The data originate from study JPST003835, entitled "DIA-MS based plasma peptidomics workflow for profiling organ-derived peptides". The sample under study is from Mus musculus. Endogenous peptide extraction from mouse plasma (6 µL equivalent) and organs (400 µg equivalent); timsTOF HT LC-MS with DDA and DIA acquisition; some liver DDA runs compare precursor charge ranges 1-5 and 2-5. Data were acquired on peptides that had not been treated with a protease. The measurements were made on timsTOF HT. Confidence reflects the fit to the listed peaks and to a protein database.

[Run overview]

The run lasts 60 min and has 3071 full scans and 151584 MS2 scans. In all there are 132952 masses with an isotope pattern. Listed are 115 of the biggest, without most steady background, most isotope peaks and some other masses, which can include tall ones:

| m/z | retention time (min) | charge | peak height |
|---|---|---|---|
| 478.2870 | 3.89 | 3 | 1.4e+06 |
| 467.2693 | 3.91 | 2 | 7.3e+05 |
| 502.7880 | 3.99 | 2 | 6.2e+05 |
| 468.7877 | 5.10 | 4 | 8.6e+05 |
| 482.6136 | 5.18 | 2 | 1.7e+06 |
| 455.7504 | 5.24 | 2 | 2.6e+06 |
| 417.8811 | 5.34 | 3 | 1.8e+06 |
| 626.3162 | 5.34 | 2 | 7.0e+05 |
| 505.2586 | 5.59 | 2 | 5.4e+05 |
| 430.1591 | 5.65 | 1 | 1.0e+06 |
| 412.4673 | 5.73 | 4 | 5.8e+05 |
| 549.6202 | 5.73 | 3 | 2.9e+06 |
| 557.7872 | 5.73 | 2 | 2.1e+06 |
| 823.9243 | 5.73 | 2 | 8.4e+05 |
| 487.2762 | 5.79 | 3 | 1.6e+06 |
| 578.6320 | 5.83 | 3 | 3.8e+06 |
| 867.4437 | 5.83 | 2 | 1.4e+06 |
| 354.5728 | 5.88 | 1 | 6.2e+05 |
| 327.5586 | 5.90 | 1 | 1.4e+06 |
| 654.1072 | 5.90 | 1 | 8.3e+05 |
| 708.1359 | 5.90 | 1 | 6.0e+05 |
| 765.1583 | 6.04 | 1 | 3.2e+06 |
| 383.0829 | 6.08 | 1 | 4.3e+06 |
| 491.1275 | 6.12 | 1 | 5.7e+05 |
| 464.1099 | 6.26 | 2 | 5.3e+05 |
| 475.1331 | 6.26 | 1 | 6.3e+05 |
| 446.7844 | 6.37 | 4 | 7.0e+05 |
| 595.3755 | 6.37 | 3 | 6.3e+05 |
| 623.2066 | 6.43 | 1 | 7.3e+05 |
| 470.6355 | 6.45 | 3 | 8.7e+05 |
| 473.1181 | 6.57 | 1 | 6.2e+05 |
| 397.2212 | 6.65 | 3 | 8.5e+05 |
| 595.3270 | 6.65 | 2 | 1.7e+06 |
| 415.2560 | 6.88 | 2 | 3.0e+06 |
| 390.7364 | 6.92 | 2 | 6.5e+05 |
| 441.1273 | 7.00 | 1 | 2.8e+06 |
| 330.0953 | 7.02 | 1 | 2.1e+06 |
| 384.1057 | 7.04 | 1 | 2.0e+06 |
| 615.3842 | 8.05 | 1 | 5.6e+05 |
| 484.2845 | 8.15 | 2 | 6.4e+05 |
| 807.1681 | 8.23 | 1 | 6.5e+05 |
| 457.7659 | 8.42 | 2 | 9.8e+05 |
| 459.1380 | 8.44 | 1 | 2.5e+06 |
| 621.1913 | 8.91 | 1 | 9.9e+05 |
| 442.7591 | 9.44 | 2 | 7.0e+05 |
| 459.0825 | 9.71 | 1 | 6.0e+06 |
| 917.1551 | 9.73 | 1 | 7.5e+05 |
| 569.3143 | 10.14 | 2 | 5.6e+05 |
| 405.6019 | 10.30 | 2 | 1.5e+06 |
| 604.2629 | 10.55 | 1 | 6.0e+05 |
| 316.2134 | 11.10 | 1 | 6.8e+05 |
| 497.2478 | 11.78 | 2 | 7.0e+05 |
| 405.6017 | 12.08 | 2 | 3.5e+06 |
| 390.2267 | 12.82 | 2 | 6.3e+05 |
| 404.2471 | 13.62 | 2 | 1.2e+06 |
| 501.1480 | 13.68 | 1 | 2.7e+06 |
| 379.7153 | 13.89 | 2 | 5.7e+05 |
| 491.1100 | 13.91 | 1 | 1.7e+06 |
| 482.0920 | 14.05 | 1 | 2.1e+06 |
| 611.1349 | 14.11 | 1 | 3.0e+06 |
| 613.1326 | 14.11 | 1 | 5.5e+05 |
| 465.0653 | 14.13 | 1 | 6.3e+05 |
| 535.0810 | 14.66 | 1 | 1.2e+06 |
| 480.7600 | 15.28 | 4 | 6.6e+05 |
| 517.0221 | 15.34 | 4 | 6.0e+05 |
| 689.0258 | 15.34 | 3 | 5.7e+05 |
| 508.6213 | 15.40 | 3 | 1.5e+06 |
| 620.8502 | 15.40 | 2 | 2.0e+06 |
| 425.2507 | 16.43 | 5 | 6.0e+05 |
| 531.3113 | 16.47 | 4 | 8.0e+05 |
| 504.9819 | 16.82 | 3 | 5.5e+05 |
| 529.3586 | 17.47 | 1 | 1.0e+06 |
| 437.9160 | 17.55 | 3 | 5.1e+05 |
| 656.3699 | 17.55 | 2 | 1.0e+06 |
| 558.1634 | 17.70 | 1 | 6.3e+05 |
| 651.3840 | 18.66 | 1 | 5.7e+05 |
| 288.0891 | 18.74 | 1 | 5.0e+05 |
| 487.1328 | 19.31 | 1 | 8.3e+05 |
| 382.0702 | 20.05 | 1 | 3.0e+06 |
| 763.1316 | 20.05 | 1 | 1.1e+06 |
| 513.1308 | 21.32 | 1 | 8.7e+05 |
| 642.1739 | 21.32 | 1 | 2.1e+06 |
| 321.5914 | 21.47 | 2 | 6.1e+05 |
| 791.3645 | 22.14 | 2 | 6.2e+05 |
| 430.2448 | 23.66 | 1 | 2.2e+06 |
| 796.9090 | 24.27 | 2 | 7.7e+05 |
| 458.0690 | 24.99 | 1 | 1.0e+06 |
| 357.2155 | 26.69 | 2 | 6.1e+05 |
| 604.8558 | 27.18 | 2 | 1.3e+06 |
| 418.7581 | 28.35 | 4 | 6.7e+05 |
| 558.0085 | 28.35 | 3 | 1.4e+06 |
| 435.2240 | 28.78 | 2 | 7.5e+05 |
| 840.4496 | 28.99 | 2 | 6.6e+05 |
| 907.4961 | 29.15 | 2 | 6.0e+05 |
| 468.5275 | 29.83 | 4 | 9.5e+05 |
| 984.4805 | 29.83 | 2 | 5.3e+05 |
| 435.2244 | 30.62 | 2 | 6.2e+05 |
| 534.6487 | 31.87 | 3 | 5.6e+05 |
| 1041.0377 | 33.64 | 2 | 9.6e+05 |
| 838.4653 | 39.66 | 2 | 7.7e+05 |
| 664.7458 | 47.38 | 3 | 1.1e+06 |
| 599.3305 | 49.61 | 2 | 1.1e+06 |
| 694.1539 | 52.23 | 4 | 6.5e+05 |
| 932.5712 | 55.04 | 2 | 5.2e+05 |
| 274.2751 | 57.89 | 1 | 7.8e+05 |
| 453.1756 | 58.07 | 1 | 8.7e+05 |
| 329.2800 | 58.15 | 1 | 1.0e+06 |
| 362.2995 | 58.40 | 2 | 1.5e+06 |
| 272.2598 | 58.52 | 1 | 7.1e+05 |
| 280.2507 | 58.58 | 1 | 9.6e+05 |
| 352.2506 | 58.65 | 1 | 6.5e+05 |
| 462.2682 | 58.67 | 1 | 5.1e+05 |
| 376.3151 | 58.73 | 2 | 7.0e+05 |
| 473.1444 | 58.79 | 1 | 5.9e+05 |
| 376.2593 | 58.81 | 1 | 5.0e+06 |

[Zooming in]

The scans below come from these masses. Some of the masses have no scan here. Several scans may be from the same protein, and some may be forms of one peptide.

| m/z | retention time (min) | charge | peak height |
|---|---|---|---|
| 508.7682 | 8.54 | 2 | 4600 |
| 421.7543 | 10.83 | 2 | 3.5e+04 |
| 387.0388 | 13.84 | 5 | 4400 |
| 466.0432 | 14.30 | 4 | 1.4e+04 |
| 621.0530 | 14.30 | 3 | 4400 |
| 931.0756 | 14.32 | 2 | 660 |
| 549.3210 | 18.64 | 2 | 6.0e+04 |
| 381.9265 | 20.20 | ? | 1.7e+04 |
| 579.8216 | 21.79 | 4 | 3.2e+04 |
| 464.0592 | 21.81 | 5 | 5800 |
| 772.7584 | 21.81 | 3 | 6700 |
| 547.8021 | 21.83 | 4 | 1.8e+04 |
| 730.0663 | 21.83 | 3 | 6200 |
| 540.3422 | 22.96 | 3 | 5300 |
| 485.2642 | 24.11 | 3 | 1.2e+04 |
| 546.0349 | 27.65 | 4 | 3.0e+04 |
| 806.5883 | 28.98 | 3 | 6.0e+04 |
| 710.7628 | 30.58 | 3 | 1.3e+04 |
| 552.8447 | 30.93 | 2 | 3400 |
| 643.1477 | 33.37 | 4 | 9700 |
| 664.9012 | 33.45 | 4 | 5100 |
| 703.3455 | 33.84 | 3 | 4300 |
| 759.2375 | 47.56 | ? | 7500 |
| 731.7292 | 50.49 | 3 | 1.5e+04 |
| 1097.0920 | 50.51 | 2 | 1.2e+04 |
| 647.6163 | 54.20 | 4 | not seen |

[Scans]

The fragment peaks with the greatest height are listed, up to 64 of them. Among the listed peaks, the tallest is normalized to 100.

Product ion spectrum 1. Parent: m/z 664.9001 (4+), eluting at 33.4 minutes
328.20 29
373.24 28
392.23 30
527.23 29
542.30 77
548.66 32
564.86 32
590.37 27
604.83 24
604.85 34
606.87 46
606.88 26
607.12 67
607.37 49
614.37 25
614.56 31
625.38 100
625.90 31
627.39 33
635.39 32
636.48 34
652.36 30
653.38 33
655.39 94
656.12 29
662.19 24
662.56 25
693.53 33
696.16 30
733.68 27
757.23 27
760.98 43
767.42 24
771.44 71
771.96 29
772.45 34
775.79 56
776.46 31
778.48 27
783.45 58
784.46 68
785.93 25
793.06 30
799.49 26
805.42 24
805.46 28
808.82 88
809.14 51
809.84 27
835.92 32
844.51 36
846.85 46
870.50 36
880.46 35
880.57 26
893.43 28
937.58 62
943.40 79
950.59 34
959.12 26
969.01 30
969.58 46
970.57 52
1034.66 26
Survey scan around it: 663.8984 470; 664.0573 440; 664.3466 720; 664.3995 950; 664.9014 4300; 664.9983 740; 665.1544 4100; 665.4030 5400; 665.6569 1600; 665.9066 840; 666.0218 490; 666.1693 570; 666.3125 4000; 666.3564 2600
Likeliest peptide: SRQGLLQPEKPIVLKVVPRDAVIT 0.45; alternatively SRQGILQPEKPIVLKVVPRDAVIT 0.45
From: Cytochrome P450 3A11 (Cyp3a11, Q64459)
Explained peaks (best match):
b6 2+	328.20
b7 2+	392.23
b5	542.30
y17 3+	625.38
a6	627.39
b6	655.39
y7	771.44
b14-NH3 2+	771.96
b21 3+	775.79
b7	783.45
b22 3+	808.82
b15 2+	844.51
y8	870.50
y17 2+	937.58
y9	969.58

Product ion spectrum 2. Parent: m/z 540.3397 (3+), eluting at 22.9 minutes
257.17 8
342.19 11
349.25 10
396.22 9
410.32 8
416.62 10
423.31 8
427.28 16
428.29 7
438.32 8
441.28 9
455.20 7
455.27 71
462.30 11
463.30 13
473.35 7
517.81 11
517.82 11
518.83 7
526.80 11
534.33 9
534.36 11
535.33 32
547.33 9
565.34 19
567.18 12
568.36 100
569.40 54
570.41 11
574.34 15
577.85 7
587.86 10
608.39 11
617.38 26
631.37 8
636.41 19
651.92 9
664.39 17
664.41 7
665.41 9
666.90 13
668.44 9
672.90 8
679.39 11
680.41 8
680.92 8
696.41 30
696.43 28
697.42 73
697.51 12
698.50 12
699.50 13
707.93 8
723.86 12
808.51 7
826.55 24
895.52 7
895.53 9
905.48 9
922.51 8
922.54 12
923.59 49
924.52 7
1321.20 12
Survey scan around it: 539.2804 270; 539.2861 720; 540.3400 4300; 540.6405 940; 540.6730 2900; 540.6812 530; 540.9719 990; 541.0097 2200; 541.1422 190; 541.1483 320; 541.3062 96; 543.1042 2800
Likeliest peptide: RQGLLQPEKPIVLK 0.50; alternatively RQGILQPEKPIVLK 0.50
From: Cytochrome P450 3A11 (Cyp3a11, Q64459) (or a close relative)
Explained peaks (best match):
a2	257.17
b3	342.19
y6 2+	349.25
a4	427.28
b4	455.27
y8 2+	462.30
y9-NH3 2+	517.81
parent-H2O 3+	534.33
b10-H2O 2+	565.34
b5	568.36
y5	569.40
b10 2+	574.34
int. PEKPIV	664.41
b6-NH3	679.39
b12 2+	680.41
b12 2+ iso1	680.92
b6	696.41
y6	697.51
y7	826.55
b8-NH3	905.48
b8	922.51
y8	923.59

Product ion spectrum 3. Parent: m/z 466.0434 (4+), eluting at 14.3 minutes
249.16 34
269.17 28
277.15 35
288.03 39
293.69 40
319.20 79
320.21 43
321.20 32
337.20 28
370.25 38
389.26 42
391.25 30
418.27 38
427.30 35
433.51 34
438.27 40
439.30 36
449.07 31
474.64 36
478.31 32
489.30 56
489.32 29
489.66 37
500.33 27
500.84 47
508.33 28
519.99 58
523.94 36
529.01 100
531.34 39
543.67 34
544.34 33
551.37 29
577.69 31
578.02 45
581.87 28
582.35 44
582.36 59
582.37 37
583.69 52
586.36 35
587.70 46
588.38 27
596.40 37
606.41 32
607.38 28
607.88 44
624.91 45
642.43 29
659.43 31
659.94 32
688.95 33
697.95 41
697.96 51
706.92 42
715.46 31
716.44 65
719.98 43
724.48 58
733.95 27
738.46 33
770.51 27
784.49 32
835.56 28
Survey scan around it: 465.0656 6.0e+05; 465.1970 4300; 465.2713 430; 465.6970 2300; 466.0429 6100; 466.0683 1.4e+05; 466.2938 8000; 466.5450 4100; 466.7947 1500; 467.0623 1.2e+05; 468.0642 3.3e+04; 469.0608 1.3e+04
Likeliest peptide: LYFKLRPKKTPAVKAT 0.90
From: ATP synthase F(0) complex subunit k, mitochondrial (Atp5mk, Q78IK2)
Explained peaks:
a2	249.16
b2	277.15
y3	319.20
y4	418.27
y5	489.30
y14 3+	529.01
y6	586.36
y14-NH3 2+	784.49

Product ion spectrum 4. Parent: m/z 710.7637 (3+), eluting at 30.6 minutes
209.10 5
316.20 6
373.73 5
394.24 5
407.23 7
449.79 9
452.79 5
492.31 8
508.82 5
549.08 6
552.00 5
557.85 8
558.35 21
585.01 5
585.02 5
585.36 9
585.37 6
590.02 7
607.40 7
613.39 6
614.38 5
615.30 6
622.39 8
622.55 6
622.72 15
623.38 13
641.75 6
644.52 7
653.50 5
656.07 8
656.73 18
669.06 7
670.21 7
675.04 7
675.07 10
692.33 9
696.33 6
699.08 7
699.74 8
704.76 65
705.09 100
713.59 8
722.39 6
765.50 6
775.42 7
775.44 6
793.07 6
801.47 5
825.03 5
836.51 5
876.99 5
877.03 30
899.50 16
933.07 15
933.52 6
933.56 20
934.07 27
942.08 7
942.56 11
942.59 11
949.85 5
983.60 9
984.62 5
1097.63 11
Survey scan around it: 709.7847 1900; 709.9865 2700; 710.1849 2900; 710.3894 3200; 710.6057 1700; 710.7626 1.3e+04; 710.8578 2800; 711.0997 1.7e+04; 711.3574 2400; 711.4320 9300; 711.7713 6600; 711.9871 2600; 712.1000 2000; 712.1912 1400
Likeliest peptide: QPEKPIVLKVVPRDAVITGA 0.60; alternatively none of these 0.40
From: Cytochrome P450 3A11 (Cyp3a11, Q64459), if the peptide is right
Explained peaks:
b9-NH3 2+	508.82
b10-H2O 2+	557.85
b10-NH3 2+	558.35
b11-H2O 2+	607.40
parent-H2O 3+	704.76
parent-NH3 3+	705.09
b7-NH3	775.44
b16-NH3 2+	877.03
y9	899.50
b17-H2O 2+	933.07
b17-NH3 2+	933.56
b17-NH3 2+ iso1	934.07
b17 2+	942.08
b18-H2O 2+	983.60
y11	1097.63

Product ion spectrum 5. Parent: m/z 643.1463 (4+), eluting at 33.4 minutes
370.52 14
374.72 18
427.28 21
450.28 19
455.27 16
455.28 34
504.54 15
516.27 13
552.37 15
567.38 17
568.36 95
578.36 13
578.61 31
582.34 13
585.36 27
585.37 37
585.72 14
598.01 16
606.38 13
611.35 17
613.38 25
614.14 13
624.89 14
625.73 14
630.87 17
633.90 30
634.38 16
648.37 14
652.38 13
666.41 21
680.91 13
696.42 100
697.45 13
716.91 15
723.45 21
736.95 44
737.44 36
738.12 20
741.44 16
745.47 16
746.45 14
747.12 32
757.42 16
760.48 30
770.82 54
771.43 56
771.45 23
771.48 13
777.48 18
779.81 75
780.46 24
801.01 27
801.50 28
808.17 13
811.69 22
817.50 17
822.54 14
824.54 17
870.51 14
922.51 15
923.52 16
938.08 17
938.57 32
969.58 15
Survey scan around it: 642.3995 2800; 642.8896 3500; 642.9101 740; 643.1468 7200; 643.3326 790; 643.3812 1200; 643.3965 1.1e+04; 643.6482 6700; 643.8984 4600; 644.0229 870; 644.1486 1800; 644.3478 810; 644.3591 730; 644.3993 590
Likeliest peptide: RQGLLQPEKPIVLKVVPRDAVIT 0.50; alternatively RQGILQPEKPIVLKVVPRDAVIT 0.50
From: Cytochrome P450 3A11 (Cyp3a11, Q64459)
Explained peaks (best match):
a4	427.28
b4	455.27
b5	568.36
b11 2+	630.87
int. PRDAVI	652.38
b6	696.42
b13 2+	736.95
y14 2+	760.48
y7	771.43
b21 3+	779.81
b14 2+	801.01
b22 3+	817.50
y15 2+	824.54
y8	870.51
b8	922.51
y9	969.58

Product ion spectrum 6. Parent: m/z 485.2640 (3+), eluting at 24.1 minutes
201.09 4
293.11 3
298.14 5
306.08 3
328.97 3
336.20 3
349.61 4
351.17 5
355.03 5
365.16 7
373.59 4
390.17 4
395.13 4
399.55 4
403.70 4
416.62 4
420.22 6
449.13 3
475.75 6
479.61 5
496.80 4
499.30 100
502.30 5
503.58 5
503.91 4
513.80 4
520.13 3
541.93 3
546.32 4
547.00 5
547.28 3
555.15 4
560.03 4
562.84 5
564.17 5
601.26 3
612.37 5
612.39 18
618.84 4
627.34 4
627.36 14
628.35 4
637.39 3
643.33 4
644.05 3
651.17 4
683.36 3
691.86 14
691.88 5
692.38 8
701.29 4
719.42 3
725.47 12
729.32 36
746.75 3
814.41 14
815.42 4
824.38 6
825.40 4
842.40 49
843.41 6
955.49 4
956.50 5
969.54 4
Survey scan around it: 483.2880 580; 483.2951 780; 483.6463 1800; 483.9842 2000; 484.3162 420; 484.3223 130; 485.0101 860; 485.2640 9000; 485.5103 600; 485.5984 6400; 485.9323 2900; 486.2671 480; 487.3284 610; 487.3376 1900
Likeliest peptide: AEERDQLLPNLR 0.99
From: Pterin-4-alpha-carbinolamine dehydratase (Pcbd1, P61458)
Explained peaks:
b2	201.09
b6 2+	365.16
y4	499.30
y9 2+	562.84
b5	601.26
y5	612.39
y10-NH3 2+	618.84
y10 2+	627.36
y11-NH3 2+	683.36
y11 2+	691.88
y11 2+ iso1	692.38
y6	725.47
b6	729.32
a7	814.41
b7-H2O	824.38
b7	842.40
b8	955.49
b8 iso1	956.50

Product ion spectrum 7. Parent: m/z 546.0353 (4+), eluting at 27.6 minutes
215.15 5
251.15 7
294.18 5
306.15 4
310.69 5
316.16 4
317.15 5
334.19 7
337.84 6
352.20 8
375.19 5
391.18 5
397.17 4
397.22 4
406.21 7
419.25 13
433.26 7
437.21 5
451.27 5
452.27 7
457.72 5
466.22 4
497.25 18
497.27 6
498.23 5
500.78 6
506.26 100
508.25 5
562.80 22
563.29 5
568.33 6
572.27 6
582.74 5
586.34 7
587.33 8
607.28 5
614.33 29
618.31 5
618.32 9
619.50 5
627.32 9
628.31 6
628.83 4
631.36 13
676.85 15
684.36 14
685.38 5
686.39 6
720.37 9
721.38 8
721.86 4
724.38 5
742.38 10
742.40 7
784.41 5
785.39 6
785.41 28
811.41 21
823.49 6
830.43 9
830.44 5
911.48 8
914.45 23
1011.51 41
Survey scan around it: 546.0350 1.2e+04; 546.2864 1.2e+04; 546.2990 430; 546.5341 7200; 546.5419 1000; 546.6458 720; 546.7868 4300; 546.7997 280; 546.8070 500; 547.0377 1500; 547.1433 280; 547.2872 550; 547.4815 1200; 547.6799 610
Likeliest peptide: LHTVYQSVELPETHQMLR 0.99
From: Short-chain specific acyl-CoA dehydrogenase, mitochondrial (Acads, Q07417)
Explained peaks:
b2	251.15
b3-H2O	334.19
y8 3+	337.84
b3	352.20
b7-H2O 2+	406.21
y3	419.25
b4-H2O	433.26
b4	451.27
y7 2+	457.72
y8-H2O 2+	497.25
y8 2+	506.26
y9 2+	562.80
a5	586.34
b5	614.33
y10-H2O 2+	618.31
y10 2+	627.32
y11 2+	676.85
y5	684.36
y12 2+	720.37
b6-H2O	724.38
b6	742.38
y13 2+	784.41
y6	785.41
b7-H2O	811.41
b8-NH3	911.48
y7	914.45
y8	1011.51

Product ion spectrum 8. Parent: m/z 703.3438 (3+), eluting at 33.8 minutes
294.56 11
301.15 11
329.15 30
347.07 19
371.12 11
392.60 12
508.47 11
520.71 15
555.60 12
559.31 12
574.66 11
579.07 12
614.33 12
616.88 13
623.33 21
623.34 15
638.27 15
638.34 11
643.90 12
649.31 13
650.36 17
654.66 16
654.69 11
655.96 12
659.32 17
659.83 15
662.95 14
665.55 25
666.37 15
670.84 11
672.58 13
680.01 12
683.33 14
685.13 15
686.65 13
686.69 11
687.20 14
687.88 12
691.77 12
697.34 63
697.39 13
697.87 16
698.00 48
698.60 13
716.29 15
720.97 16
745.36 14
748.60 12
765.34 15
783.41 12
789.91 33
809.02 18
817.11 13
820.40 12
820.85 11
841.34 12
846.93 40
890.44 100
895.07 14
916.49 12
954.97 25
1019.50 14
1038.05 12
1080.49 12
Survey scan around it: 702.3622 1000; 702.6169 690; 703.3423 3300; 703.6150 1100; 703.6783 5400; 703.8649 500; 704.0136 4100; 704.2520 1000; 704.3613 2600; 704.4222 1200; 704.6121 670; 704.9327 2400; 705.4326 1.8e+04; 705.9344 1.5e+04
Likeliest peptide: AGAESDGQFQFTGIKKYFN 0.90
From: ATP synthase F(0) complex subunit k, mitochondrial (Atp5mk, Q78IK2)
Explained peaks:
a4	301.15
b4	329.15
y9 2+	559.31
y10-H2O 2+	614.33
y10 2+	623.33
y11-H2O 2+	687.88
parent-H2O 3+	697.34
b8	716.29
y14 2+	846.93
y15 2+	890.44
y16 2+	954.97

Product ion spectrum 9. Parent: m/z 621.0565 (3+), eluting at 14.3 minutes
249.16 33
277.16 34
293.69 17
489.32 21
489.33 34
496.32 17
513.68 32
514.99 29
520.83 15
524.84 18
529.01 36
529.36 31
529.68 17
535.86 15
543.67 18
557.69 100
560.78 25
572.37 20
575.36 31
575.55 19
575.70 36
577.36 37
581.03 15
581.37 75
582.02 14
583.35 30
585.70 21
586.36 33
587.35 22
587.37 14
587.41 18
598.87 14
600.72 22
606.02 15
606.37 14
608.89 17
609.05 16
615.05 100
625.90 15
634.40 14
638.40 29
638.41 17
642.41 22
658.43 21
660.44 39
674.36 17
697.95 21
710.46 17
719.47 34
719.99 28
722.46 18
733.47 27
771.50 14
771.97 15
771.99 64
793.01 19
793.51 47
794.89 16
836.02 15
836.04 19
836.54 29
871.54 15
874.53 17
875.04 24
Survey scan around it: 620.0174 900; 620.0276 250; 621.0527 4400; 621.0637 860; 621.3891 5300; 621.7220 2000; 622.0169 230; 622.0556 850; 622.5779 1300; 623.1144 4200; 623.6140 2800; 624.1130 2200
Same neutral mass as scan 3, in a different charge state and at about the same time. Recurring here: scan 3's b2, y6 and y14 3+.
Likeliest peptide: LYFKLRPKKTPAVKAT 0.99
From: ATP synthase F(0) complex subunit k, mitochondrial (Atp5mk, Q78IK2)
Explained peaks:
a2	249.16
b2	277.16
y6 2+	293.69
y10 2+	520.83
y14 3+	529.01
y6	586.36
y11 2+	598.87
parent-H2O 3+	615.05
b10 2+	638.40
y13-H2O 2+	710.46
y13 2+	719.47
b13 2+	771.97
y14 2+	793.01
b14 2+	836.02
b15 2+	871.54
y15 2+	874.53
y15 2+ iso1	875.04

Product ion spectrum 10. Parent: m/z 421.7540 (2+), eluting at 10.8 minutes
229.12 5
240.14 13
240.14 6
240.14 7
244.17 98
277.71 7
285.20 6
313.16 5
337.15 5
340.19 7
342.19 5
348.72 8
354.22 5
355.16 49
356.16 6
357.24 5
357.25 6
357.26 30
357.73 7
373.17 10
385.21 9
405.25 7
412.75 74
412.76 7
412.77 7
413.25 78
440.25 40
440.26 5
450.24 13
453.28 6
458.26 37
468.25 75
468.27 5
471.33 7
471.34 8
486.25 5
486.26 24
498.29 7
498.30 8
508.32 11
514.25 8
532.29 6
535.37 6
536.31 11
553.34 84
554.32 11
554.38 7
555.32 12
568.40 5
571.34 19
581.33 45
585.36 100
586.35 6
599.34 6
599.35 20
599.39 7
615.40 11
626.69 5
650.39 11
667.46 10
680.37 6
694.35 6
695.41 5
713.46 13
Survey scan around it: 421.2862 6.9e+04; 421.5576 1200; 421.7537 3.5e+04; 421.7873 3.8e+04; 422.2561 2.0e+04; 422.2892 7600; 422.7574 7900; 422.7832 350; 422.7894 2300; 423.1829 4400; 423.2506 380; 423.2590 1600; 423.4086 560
Likeliest peptide: EKDLIPK 0.65; alternatively none of these 0.35
Explained peaks:
int. DL	229.12
b2-H2O	240.14
y2	244.17
b6-NH3 2+	340.19
y6-NH3 2+	348.72
b3-H2O	355.16
y6 2+	357.24
y3	357.25
b3	373.17
parent-H2O 2+	412.75
parent-H2O 2+ iso1	413.25
a4	458.26
b4-H2O	468.25
b4	486.26
a5	571.34
b5-H2O	581.33
y5	585.36
b5	599.34
y6	713.46

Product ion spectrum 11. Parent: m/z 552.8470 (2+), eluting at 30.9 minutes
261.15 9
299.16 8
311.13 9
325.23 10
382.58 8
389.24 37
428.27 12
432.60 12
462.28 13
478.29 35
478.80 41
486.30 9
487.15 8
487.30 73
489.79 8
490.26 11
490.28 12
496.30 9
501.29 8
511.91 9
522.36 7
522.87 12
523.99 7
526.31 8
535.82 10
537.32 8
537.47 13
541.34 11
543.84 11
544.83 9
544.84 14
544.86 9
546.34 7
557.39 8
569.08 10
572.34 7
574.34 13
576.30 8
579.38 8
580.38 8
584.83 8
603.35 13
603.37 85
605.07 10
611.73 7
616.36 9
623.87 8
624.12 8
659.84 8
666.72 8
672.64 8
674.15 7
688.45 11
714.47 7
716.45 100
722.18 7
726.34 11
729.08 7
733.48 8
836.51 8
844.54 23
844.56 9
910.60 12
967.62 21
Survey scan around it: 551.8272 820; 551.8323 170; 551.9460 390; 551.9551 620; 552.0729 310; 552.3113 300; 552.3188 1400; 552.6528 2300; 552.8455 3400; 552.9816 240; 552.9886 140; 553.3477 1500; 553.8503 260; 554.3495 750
Likeliest peptide: HGPVVLLKEL 0.99
From: Epididymis-specific alpha-mannosidase (Man2b2, O54782)
Explained peaks:
y2	261.15
y3	389.24
a5	462.28
b9-H2O 2+	478.29
b9-H2O 2+ iso1	478.80
b9 2+	487.30
b5	490.28
int. PVVLL	522.36
parent-H2O 2+	543.84
b6	603.37
a7	688.45
y6	714.47
b7	716.45
b8	844.54
y8	910.60
y9	967.62

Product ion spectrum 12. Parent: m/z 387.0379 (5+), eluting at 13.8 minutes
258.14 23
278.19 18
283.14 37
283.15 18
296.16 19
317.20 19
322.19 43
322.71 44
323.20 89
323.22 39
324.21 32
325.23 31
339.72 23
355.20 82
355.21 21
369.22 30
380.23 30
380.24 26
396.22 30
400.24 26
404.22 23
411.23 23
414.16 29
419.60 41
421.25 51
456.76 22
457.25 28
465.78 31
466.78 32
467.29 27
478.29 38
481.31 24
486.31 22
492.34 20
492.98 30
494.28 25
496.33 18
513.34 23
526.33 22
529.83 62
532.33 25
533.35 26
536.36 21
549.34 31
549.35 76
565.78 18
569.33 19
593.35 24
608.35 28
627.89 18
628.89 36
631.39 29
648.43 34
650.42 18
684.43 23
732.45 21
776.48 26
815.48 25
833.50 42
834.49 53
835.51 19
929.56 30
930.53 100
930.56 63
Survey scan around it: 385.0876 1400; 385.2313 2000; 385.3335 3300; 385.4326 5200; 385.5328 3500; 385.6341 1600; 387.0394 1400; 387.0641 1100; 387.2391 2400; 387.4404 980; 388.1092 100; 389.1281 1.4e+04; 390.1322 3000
Likeliest peptide: [Acetyl]-SKPPPKPVKPGQVKVFR 0.99
From: Osteoclast-stimulating factor 1 (Ostf1, Q62422)
Explained peaks:
b2	258.14
int. PGQ	283.14
y2	322.19
int. KPV	325.23
b3	355.20
y6-NH3 2+	380.23
int. KPGQ	411.23
y3	421.25
y8 2+	465.78
y14 3+	526.33
y9 2+	529.83
y4-NH3	532.33
y4	549.35
y11 2+	627.89
y5-NH3	631.39
y5	648.43
y6	776.48
y7	833.50
y8	930.56

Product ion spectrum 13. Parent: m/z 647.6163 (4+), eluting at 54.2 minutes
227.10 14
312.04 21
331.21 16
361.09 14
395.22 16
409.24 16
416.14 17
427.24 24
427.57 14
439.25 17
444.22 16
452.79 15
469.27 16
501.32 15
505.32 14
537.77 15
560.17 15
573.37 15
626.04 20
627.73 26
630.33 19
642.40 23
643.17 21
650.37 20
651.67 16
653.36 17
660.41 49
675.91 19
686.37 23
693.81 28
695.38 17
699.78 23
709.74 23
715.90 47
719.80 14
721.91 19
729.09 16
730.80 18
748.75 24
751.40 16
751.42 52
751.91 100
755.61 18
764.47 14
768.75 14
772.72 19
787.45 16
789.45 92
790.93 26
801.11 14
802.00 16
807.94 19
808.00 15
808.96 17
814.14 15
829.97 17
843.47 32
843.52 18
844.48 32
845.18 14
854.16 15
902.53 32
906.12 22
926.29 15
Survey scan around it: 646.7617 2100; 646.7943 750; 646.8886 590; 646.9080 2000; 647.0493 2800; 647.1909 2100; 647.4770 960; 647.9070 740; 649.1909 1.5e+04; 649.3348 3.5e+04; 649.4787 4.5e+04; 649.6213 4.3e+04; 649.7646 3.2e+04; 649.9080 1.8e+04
Likeliest peptide: KLQNIQFKLADMALALESARLLT 0.90
From: Short-chain specific acyl-CoA dehydrogenase, mitochondrial (Acads, Q07417)
Explained peaks:
y7 2+	395.22
int. ESAR	444.22
int. LQNI	469.27
y5	573.37
y6-H2O	642.40
b11 2+	650.37
y6	660.41
b12 2+	715.90
b13 2+	751.42
y7	789.45
b14 2+	807.94
b15 2+	843.47
y8	902.53

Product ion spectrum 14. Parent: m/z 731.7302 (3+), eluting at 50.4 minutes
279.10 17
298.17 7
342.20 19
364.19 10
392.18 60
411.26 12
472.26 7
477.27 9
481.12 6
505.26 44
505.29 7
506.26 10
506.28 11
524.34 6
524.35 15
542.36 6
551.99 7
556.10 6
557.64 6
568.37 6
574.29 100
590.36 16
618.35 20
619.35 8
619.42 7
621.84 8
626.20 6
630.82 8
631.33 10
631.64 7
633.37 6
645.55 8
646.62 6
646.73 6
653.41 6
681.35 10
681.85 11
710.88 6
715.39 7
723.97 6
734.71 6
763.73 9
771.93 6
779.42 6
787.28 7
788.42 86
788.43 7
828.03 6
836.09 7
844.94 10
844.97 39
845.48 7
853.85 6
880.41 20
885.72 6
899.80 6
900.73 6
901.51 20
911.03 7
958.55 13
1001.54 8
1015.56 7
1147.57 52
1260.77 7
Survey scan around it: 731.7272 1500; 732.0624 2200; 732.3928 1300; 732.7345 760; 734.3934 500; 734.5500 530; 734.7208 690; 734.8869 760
Likeliest peptide: YDLLILTTIPGLNYRHYQ 0.99
From: Epididymis-specific alpha-mannosidase (Man2b2, O54782)
Explained peaks:
b2	279.10
int. DLL	342.20
a3	364.19
b3	392.18
a4	477.27
b4	505.26
y9 2+	574.29
a5	590.36
b5	618.35
y10 2+	630.82
y10 2+ iso1	631.33
y11 2+	681.35
y11 2+ iso1	681.85
y13-H2O 2+	779.42
y13 2+	788.42
y14 2+	844.97
y6	880.41
y15 2+	901.51
y17 2+	1015.56
y9	1147.57

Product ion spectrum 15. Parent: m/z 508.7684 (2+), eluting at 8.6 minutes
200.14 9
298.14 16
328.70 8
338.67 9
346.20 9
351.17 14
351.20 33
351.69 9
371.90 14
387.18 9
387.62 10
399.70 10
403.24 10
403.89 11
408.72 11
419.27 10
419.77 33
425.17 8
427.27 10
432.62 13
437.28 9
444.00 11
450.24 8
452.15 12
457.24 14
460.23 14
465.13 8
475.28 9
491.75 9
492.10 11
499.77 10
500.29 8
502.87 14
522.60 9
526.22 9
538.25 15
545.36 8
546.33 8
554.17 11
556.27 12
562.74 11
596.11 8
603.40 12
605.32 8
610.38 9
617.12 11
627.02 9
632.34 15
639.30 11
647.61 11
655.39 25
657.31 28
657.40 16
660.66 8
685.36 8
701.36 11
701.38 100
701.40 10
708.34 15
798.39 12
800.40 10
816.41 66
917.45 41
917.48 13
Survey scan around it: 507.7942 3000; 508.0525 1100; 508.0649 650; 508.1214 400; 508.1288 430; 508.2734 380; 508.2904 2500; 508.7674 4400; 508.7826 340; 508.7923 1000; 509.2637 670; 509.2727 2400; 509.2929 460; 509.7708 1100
Likeliest peptide: VTDPETIKN 0.98
From: Cytochrome P450 3A11 (Cyp3a11, Q64459)
Explained peaks:
b3-H2O	298.14
y6 2+	351.20
y7-H2O 2+	399.70
y7 2+	408.72
y4	475.28
y6	701.38
y7-H2O	798.39
y7	816.41
y8	917.45

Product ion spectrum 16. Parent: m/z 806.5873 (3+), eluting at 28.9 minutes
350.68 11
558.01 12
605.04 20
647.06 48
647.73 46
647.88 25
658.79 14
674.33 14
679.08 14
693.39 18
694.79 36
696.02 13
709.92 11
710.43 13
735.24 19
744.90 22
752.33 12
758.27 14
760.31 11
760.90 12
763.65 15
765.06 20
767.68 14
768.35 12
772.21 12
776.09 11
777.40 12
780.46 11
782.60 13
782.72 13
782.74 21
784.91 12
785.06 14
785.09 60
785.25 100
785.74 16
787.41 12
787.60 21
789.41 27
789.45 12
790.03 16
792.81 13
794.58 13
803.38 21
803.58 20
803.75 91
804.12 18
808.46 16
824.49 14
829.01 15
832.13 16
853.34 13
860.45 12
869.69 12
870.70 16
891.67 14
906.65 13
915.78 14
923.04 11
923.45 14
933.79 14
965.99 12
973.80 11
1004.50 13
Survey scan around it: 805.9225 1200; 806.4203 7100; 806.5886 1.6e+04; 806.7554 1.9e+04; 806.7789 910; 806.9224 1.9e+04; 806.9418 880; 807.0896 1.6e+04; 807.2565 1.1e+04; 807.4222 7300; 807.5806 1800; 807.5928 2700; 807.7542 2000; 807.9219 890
Likeliest peptide: no reliable match

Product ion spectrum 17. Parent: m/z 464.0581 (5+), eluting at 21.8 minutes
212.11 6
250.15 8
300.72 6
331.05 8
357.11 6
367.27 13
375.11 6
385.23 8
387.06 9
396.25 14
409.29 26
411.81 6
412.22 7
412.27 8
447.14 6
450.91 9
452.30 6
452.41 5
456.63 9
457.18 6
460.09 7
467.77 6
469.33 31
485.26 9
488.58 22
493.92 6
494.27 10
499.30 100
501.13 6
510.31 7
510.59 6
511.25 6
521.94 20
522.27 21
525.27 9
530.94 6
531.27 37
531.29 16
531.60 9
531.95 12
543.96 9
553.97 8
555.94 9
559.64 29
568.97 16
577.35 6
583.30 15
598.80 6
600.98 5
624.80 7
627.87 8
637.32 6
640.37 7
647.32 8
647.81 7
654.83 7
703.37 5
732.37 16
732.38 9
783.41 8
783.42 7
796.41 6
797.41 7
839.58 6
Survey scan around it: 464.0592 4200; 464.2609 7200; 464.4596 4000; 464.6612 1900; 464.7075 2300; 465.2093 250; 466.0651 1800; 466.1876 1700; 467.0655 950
Likeliest peptide: [Acetyl]-AGKAHRLSAEERDQLLPNLR 0.90
From: Pterin-4-alpha-carbinolamine dehydratase (Pcbd1, P61458)
Explained peaks:
y4 2+	250.15
y3-NH3	385.23
b9 2+	467.77
y12 3+	485.26
b13 3+	488.58
y4	499.30
b14 3+	531.27
b15 3+	568.97
b13 2+	732.37
b14 2+	796.41

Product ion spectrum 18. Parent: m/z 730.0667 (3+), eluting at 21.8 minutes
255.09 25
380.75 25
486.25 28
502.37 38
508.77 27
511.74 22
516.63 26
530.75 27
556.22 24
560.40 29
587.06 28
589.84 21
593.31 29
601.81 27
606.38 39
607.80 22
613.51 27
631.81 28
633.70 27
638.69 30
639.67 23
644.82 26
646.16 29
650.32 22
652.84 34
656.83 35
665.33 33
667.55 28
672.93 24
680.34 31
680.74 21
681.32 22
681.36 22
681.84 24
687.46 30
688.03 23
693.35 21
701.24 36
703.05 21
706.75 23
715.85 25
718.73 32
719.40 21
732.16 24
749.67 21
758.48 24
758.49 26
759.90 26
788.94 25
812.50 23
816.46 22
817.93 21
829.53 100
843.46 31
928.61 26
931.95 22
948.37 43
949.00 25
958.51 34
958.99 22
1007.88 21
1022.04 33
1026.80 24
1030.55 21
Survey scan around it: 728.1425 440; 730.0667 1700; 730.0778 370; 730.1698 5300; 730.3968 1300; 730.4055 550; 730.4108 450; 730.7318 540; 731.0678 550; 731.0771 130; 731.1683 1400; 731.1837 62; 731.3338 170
Likeliest peptide: DEETVRKAMEAVAAQGKVKK 0.90
From: Phosphoglycerate mutase 1 (Pgam1, Q9DBJ1)
Explained peaks:
y4	502.37
b9 2+	530.75
b5-H2O	556.22
b12 2+	680.34
y6	687.46
b13 2+	715.85
y7	758.49
y8-NH3	812.50
y8	829.53
y9	928.61
b18-NH3 2+	949.00

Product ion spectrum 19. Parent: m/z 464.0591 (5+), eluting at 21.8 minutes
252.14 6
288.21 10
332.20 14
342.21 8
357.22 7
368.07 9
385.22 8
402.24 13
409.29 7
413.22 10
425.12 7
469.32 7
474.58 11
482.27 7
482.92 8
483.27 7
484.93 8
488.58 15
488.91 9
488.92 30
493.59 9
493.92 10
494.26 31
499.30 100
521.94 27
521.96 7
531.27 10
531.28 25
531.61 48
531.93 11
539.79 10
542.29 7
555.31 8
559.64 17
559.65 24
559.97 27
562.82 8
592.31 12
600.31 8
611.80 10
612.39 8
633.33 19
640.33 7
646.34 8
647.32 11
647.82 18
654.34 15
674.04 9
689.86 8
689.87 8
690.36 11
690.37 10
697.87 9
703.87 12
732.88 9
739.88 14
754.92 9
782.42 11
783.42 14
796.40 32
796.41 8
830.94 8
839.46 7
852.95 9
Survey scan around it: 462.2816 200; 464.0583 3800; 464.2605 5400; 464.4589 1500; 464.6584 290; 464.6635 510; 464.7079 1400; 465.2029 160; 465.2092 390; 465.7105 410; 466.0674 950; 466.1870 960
Same precursor as scan 17 and at about the same time. Shared peaks include that scan's b13 3+, b14 2+, b14 3+ and y4.
Likeliest peptide: [Acetyl]-AGKAHRLSAEERDQLLPNLR 0.90
From: Pterin-4-alpha-carbinolamine dehydratase (Pcbd1, P61458)
Explained peaks:
y2	288.21
int. RLS	357.22
y3-NH3	385.22
y3	402.24
y4-NH3	482.27
b13 3+	488.58
y4	499.30
b14 3+	531.27
y9 2+	562.82
y5	612.39
b6-NH3	646.34
b14 2+	796.40
b15 2+	852.95

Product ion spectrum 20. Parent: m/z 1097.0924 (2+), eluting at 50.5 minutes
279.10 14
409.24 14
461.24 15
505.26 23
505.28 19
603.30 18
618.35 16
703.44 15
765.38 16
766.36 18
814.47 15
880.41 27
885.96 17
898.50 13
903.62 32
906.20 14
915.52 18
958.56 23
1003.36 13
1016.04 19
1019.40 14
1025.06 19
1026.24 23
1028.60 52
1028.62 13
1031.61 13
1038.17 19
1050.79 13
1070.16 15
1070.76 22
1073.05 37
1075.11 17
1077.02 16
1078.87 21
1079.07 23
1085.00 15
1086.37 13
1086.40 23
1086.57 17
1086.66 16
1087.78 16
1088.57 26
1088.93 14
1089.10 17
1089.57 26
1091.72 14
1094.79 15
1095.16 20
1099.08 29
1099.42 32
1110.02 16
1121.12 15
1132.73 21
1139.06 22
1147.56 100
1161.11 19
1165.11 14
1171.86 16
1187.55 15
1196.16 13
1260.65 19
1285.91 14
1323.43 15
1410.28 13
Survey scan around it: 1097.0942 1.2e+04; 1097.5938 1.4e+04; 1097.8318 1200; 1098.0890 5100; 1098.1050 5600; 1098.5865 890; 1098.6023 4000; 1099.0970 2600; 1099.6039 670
Same neutral mass as scan 14, in a different charge state and at about the same time. The peaks in common include scan 14's b4, b5, y6 and y9.
Likeliest peptide: YDLLILTTIPGLNYRHYQ 0.90
From: Epididymis-specific alpha-mannosidase (Man2b2, O54782)
Explained peaks:
b4	505.26
y4	603.30
b5	618.35
y5	766.36
b7-H2O	814.47
y6	880.41
b8-H2O	915.52
b9-H2O	1028.60
parent-NH3 2+	1088.57
y9	1147.56
y10	1260.65

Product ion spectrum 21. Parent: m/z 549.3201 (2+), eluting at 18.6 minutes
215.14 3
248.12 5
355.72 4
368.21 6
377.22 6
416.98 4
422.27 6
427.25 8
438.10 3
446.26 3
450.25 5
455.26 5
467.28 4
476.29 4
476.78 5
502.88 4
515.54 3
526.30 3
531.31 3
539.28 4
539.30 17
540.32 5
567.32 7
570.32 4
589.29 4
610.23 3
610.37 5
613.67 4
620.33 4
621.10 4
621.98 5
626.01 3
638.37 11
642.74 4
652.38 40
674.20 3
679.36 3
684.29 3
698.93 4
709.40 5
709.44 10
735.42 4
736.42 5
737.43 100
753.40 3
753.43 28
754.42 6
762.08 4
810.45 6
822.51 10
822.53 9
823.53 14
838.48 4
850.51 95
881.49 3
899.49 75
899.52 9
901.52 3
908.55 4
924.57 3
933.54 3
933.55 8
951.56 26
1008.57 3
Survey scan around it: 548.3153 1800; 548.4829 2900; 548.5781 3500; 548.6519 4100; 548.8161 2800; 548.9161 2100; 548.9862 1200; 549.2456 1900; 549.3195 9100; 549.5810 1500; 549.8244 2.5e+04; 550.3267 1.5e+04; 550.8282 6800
Likeliest peptide: VVPRDAVITGA 0.99
From: Cytochrome P450 3A11 (Cyp3a11, Q64459) (or a close relative)
Explained peaks:
int. IT	215.14
y3	248.12
y9 2+	450.25
b9-H2O 2+	467.28
b9 2+	476.29
y6	531.31
int. PRDAV	539.30
parent-H2O 2+	540.32
b5	567.32
a6	610.37
b6	638.37
int. PRDAVI	652.38
a7	709.44
b7	737.43
b8	850.51
y9-H2O	881.49
y9	899.49
b9-H2O	933.55
b9	951.56
b10	1008.57

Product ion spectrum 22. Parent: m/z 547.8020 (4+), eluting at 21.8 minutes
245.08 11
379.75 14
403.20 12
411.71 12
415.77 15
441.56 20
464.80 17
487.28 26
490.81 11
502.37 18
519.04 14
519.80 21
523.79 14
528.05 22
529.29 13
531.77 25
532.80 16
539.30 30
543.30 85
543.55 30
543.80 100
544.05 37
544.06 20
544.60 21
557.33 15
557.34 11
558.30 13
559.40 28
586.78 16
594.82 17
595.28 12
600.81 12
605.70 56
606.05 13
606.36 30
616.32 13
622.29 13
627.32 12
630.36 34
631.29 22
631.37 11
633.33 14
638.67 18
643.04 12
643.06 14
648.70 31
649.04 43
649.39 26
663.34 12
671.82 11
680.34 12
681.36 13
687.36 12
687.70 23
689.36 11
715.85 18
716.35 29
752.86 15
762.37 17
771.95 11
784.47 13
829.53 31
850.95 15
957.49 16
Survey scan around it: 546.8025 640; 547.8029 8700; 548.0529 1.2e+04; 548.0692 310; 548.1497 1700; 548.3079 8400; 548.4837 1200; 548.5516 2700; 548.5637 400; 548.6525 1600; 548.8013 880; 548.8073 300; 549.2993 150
The same neutral mass as scan 18, in a different charge state and at about the same time. Recurring here: scan 18's b12 2+, b13 2+, y4 and y8.
Likeliest peptide: DEETVRKAMEAVAAQGKVKK 0.99
From: Phosphoglycerate mutase 1 (Pgam1, Q9DBJ1)
Explained peaks:
b2	245.08
y7 2+	379.75
y9 2+	464.80
int. RKAM	487.28
y4	502.37
y19 4+	519.04
parent-H2O 4+	543.30
parent-NH3 4+	543.55
y5	559.40
b10 2+	595.28
y17 3+	605.70
b11-NH3 2+	622.29
y12 2+	630.36
b18 3+	638.67
y18 3+	648.70
b12-NH3 2+	671.82
b12 2+	680.34
b19 3+	681.36
b13 2+	715.85
b13 2+ iso1	716.35
y8	829.53
b18 2+	957.49

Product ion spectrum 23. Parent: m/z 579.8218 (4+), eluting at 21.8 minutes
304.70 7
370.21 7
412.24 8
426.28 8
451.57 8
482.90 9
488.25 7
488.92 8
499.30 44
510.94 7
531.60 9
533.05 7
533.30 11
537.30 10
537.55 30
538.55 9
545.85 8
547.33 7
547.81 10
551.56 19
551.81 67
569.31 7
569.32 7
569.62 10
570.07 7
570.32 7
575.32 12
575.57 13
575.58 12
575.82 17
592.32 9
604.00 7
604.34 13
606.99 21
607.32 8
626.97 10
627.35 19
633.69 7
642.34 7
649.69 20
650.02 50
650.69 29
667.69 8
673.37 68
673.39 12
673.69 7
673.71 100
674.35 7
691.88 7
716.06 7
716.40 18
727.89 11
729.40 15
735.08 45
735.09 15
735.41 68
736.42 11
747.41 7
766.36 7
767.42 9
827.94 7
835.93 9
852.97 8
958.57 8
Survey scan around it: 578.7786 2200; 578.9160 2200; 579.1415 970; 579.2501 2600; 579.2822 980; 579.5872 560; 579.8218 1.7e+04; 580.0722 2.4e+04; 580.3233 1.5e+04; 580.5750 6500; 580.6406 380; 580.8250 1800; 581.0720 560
Against scan 6, this peptide measures about 862.49 Da heavier. Recurring here: that scan's y4, y10 2+ and y11 2+.
Likeliest peptide: [Acetyl]-AGKAHRLSAEERDQLLPNLR 0.90
From: Pterin-4-alpha-carbinolamine dehydratase (Pcbd1, P61458)
Explained peaks:
b4	370.21
y4	499.30
y19 4+	551.56
parent-H2O 4+	575.32
parent-NH3 4+	575.57
parent-NH3 4+ iso1	575.82
y15 3+	604.00
y15 3+ iso1	604.34
y10 2+	627.35
y16 3+	649.69
y17 3+	673.37
y17 3+ iso1	673.71
y11 2+	691.88
y18 3+	716.06
y19 3+	735.08
y19 3+ iso1	735.41

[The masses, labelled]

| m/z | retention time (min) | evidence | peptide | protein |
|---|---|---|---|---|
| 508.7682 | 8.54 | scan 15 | VTDPETIKN | Cyp3a11 |
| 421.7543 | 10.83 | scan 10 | EKDLIPK (uncertain) | - |
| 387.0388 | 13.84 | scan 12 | [Acetyl]-SKPPPKPVKPGQVKVFR | Ostf1 |
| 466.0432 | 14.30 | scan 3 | LYFKLRPKKTPAVKAT | Atp5mk |
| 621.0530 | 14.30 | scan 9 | LYFKLRPKKTPAVKAT | Atp5mk |
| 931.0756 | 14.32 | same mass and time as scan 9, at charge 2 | LYFKLRPKKTPAVKAT | Atp5mk |
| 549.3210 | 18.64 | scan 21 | VVPRDAVITGA | Cyp3a11 (or a close relative) |
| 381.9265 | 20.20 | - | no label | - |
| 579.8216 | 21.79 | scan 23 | [Acetyl]-AGKAHRLSAEERDQLLPNLR | Pcbd1 |
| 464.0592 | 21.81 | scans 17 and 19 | [Acetyl]-AGKAHRLSAEERDQLLPNLR | Pcbd1 |
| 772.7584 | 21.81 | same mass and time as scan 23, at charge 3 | [Acetyl]-AGKAHRLSAEERDQLLPNLR | Pcbd1 |
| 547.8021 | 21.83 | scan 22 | DEETVRKAMEAVAAQGKVKK | Pgam1 |
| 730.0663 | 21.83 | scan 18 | DEETVRKAMEAVAAQGKVKK | Pgam1 |
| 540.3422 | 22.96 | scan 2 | RQGLLQPEKPIVLK (I or L uncertain) | Cyp3a11 (or a close relative) |
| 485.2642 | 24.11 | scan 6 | AEERDQLLPNLR | Pcbd1 |
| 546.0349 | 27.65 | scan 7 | LHTVYQSVELPETHQMLR | Acads |
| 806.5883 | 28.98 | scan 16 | no label | - |
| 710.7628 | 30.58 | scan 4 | QPEKPIVLKVVPRDAVITGA (uncertain) | Cyp3a11, if the peptide is right |
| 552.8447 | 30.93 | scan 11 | HGPVVLLKEL | Man2b2 |
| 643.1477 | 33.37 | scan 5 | RQGLLQPEKPIVLKVVPRDAVIT (I or L uncertain) | Cyp3a11 |
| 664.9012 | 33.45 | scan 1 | SRQGLLQPEKPIVLKVVPRDAVIT (I or L uncertain) | Cyp3a11 |
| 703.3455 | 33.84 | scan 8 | AGAESDGQFQFTGIKKYFN | Atp5mk |
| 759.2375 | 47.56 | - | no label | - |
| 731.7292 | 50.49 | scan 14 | YDLLILTTIPGLNYRHYQ | Man2b2 |
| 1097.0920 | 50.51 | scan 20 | YDLLILTTIPGLNYRHYQ | Man2b2 |
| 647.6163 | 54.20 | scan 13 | KLQNIQFKLADMALALESARLLT | Acads |

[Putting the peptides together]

- Scans 1, 2, 5, 15 and 21: 5 peptides of Cytochrome P450 3A11 (Cyp3a11, Q64459). These scans cover residues 84-92 and 479-504 of its 504 residues. 2 of the peptides could also come from a close relative. Scan 4 may belong here too.
- Scans 3, 8 and 9: 2 peptides of ATP synthase F(0) complex subunit k, mitochondrial (Atp5mk, Q78IK2). These scans cover residues 2-20 and 43-58 of its 58 residues.
- Scans 6, 17, 19 and 23: 2 peptides of Pterin-4-alpha-carbinolamine dehydratase (Pcbd1, P61458). These scans cover residues 2-21 of its 104 residues.
- Scans 7 and 13: 2 peptides of Short-chain specific acyl-CoA dehydrogenase, mitochondrial (Acads, Q07417). These scans cover residues 25-42 and 306-328 of its 412 residues.
- Scans 11, 14 and 20: 2 peptides of Epididymis-specific alpha-mannosidase (Man2b2, O54782). These scans cover residues 536-553 and 854-863 of its 1018 residues.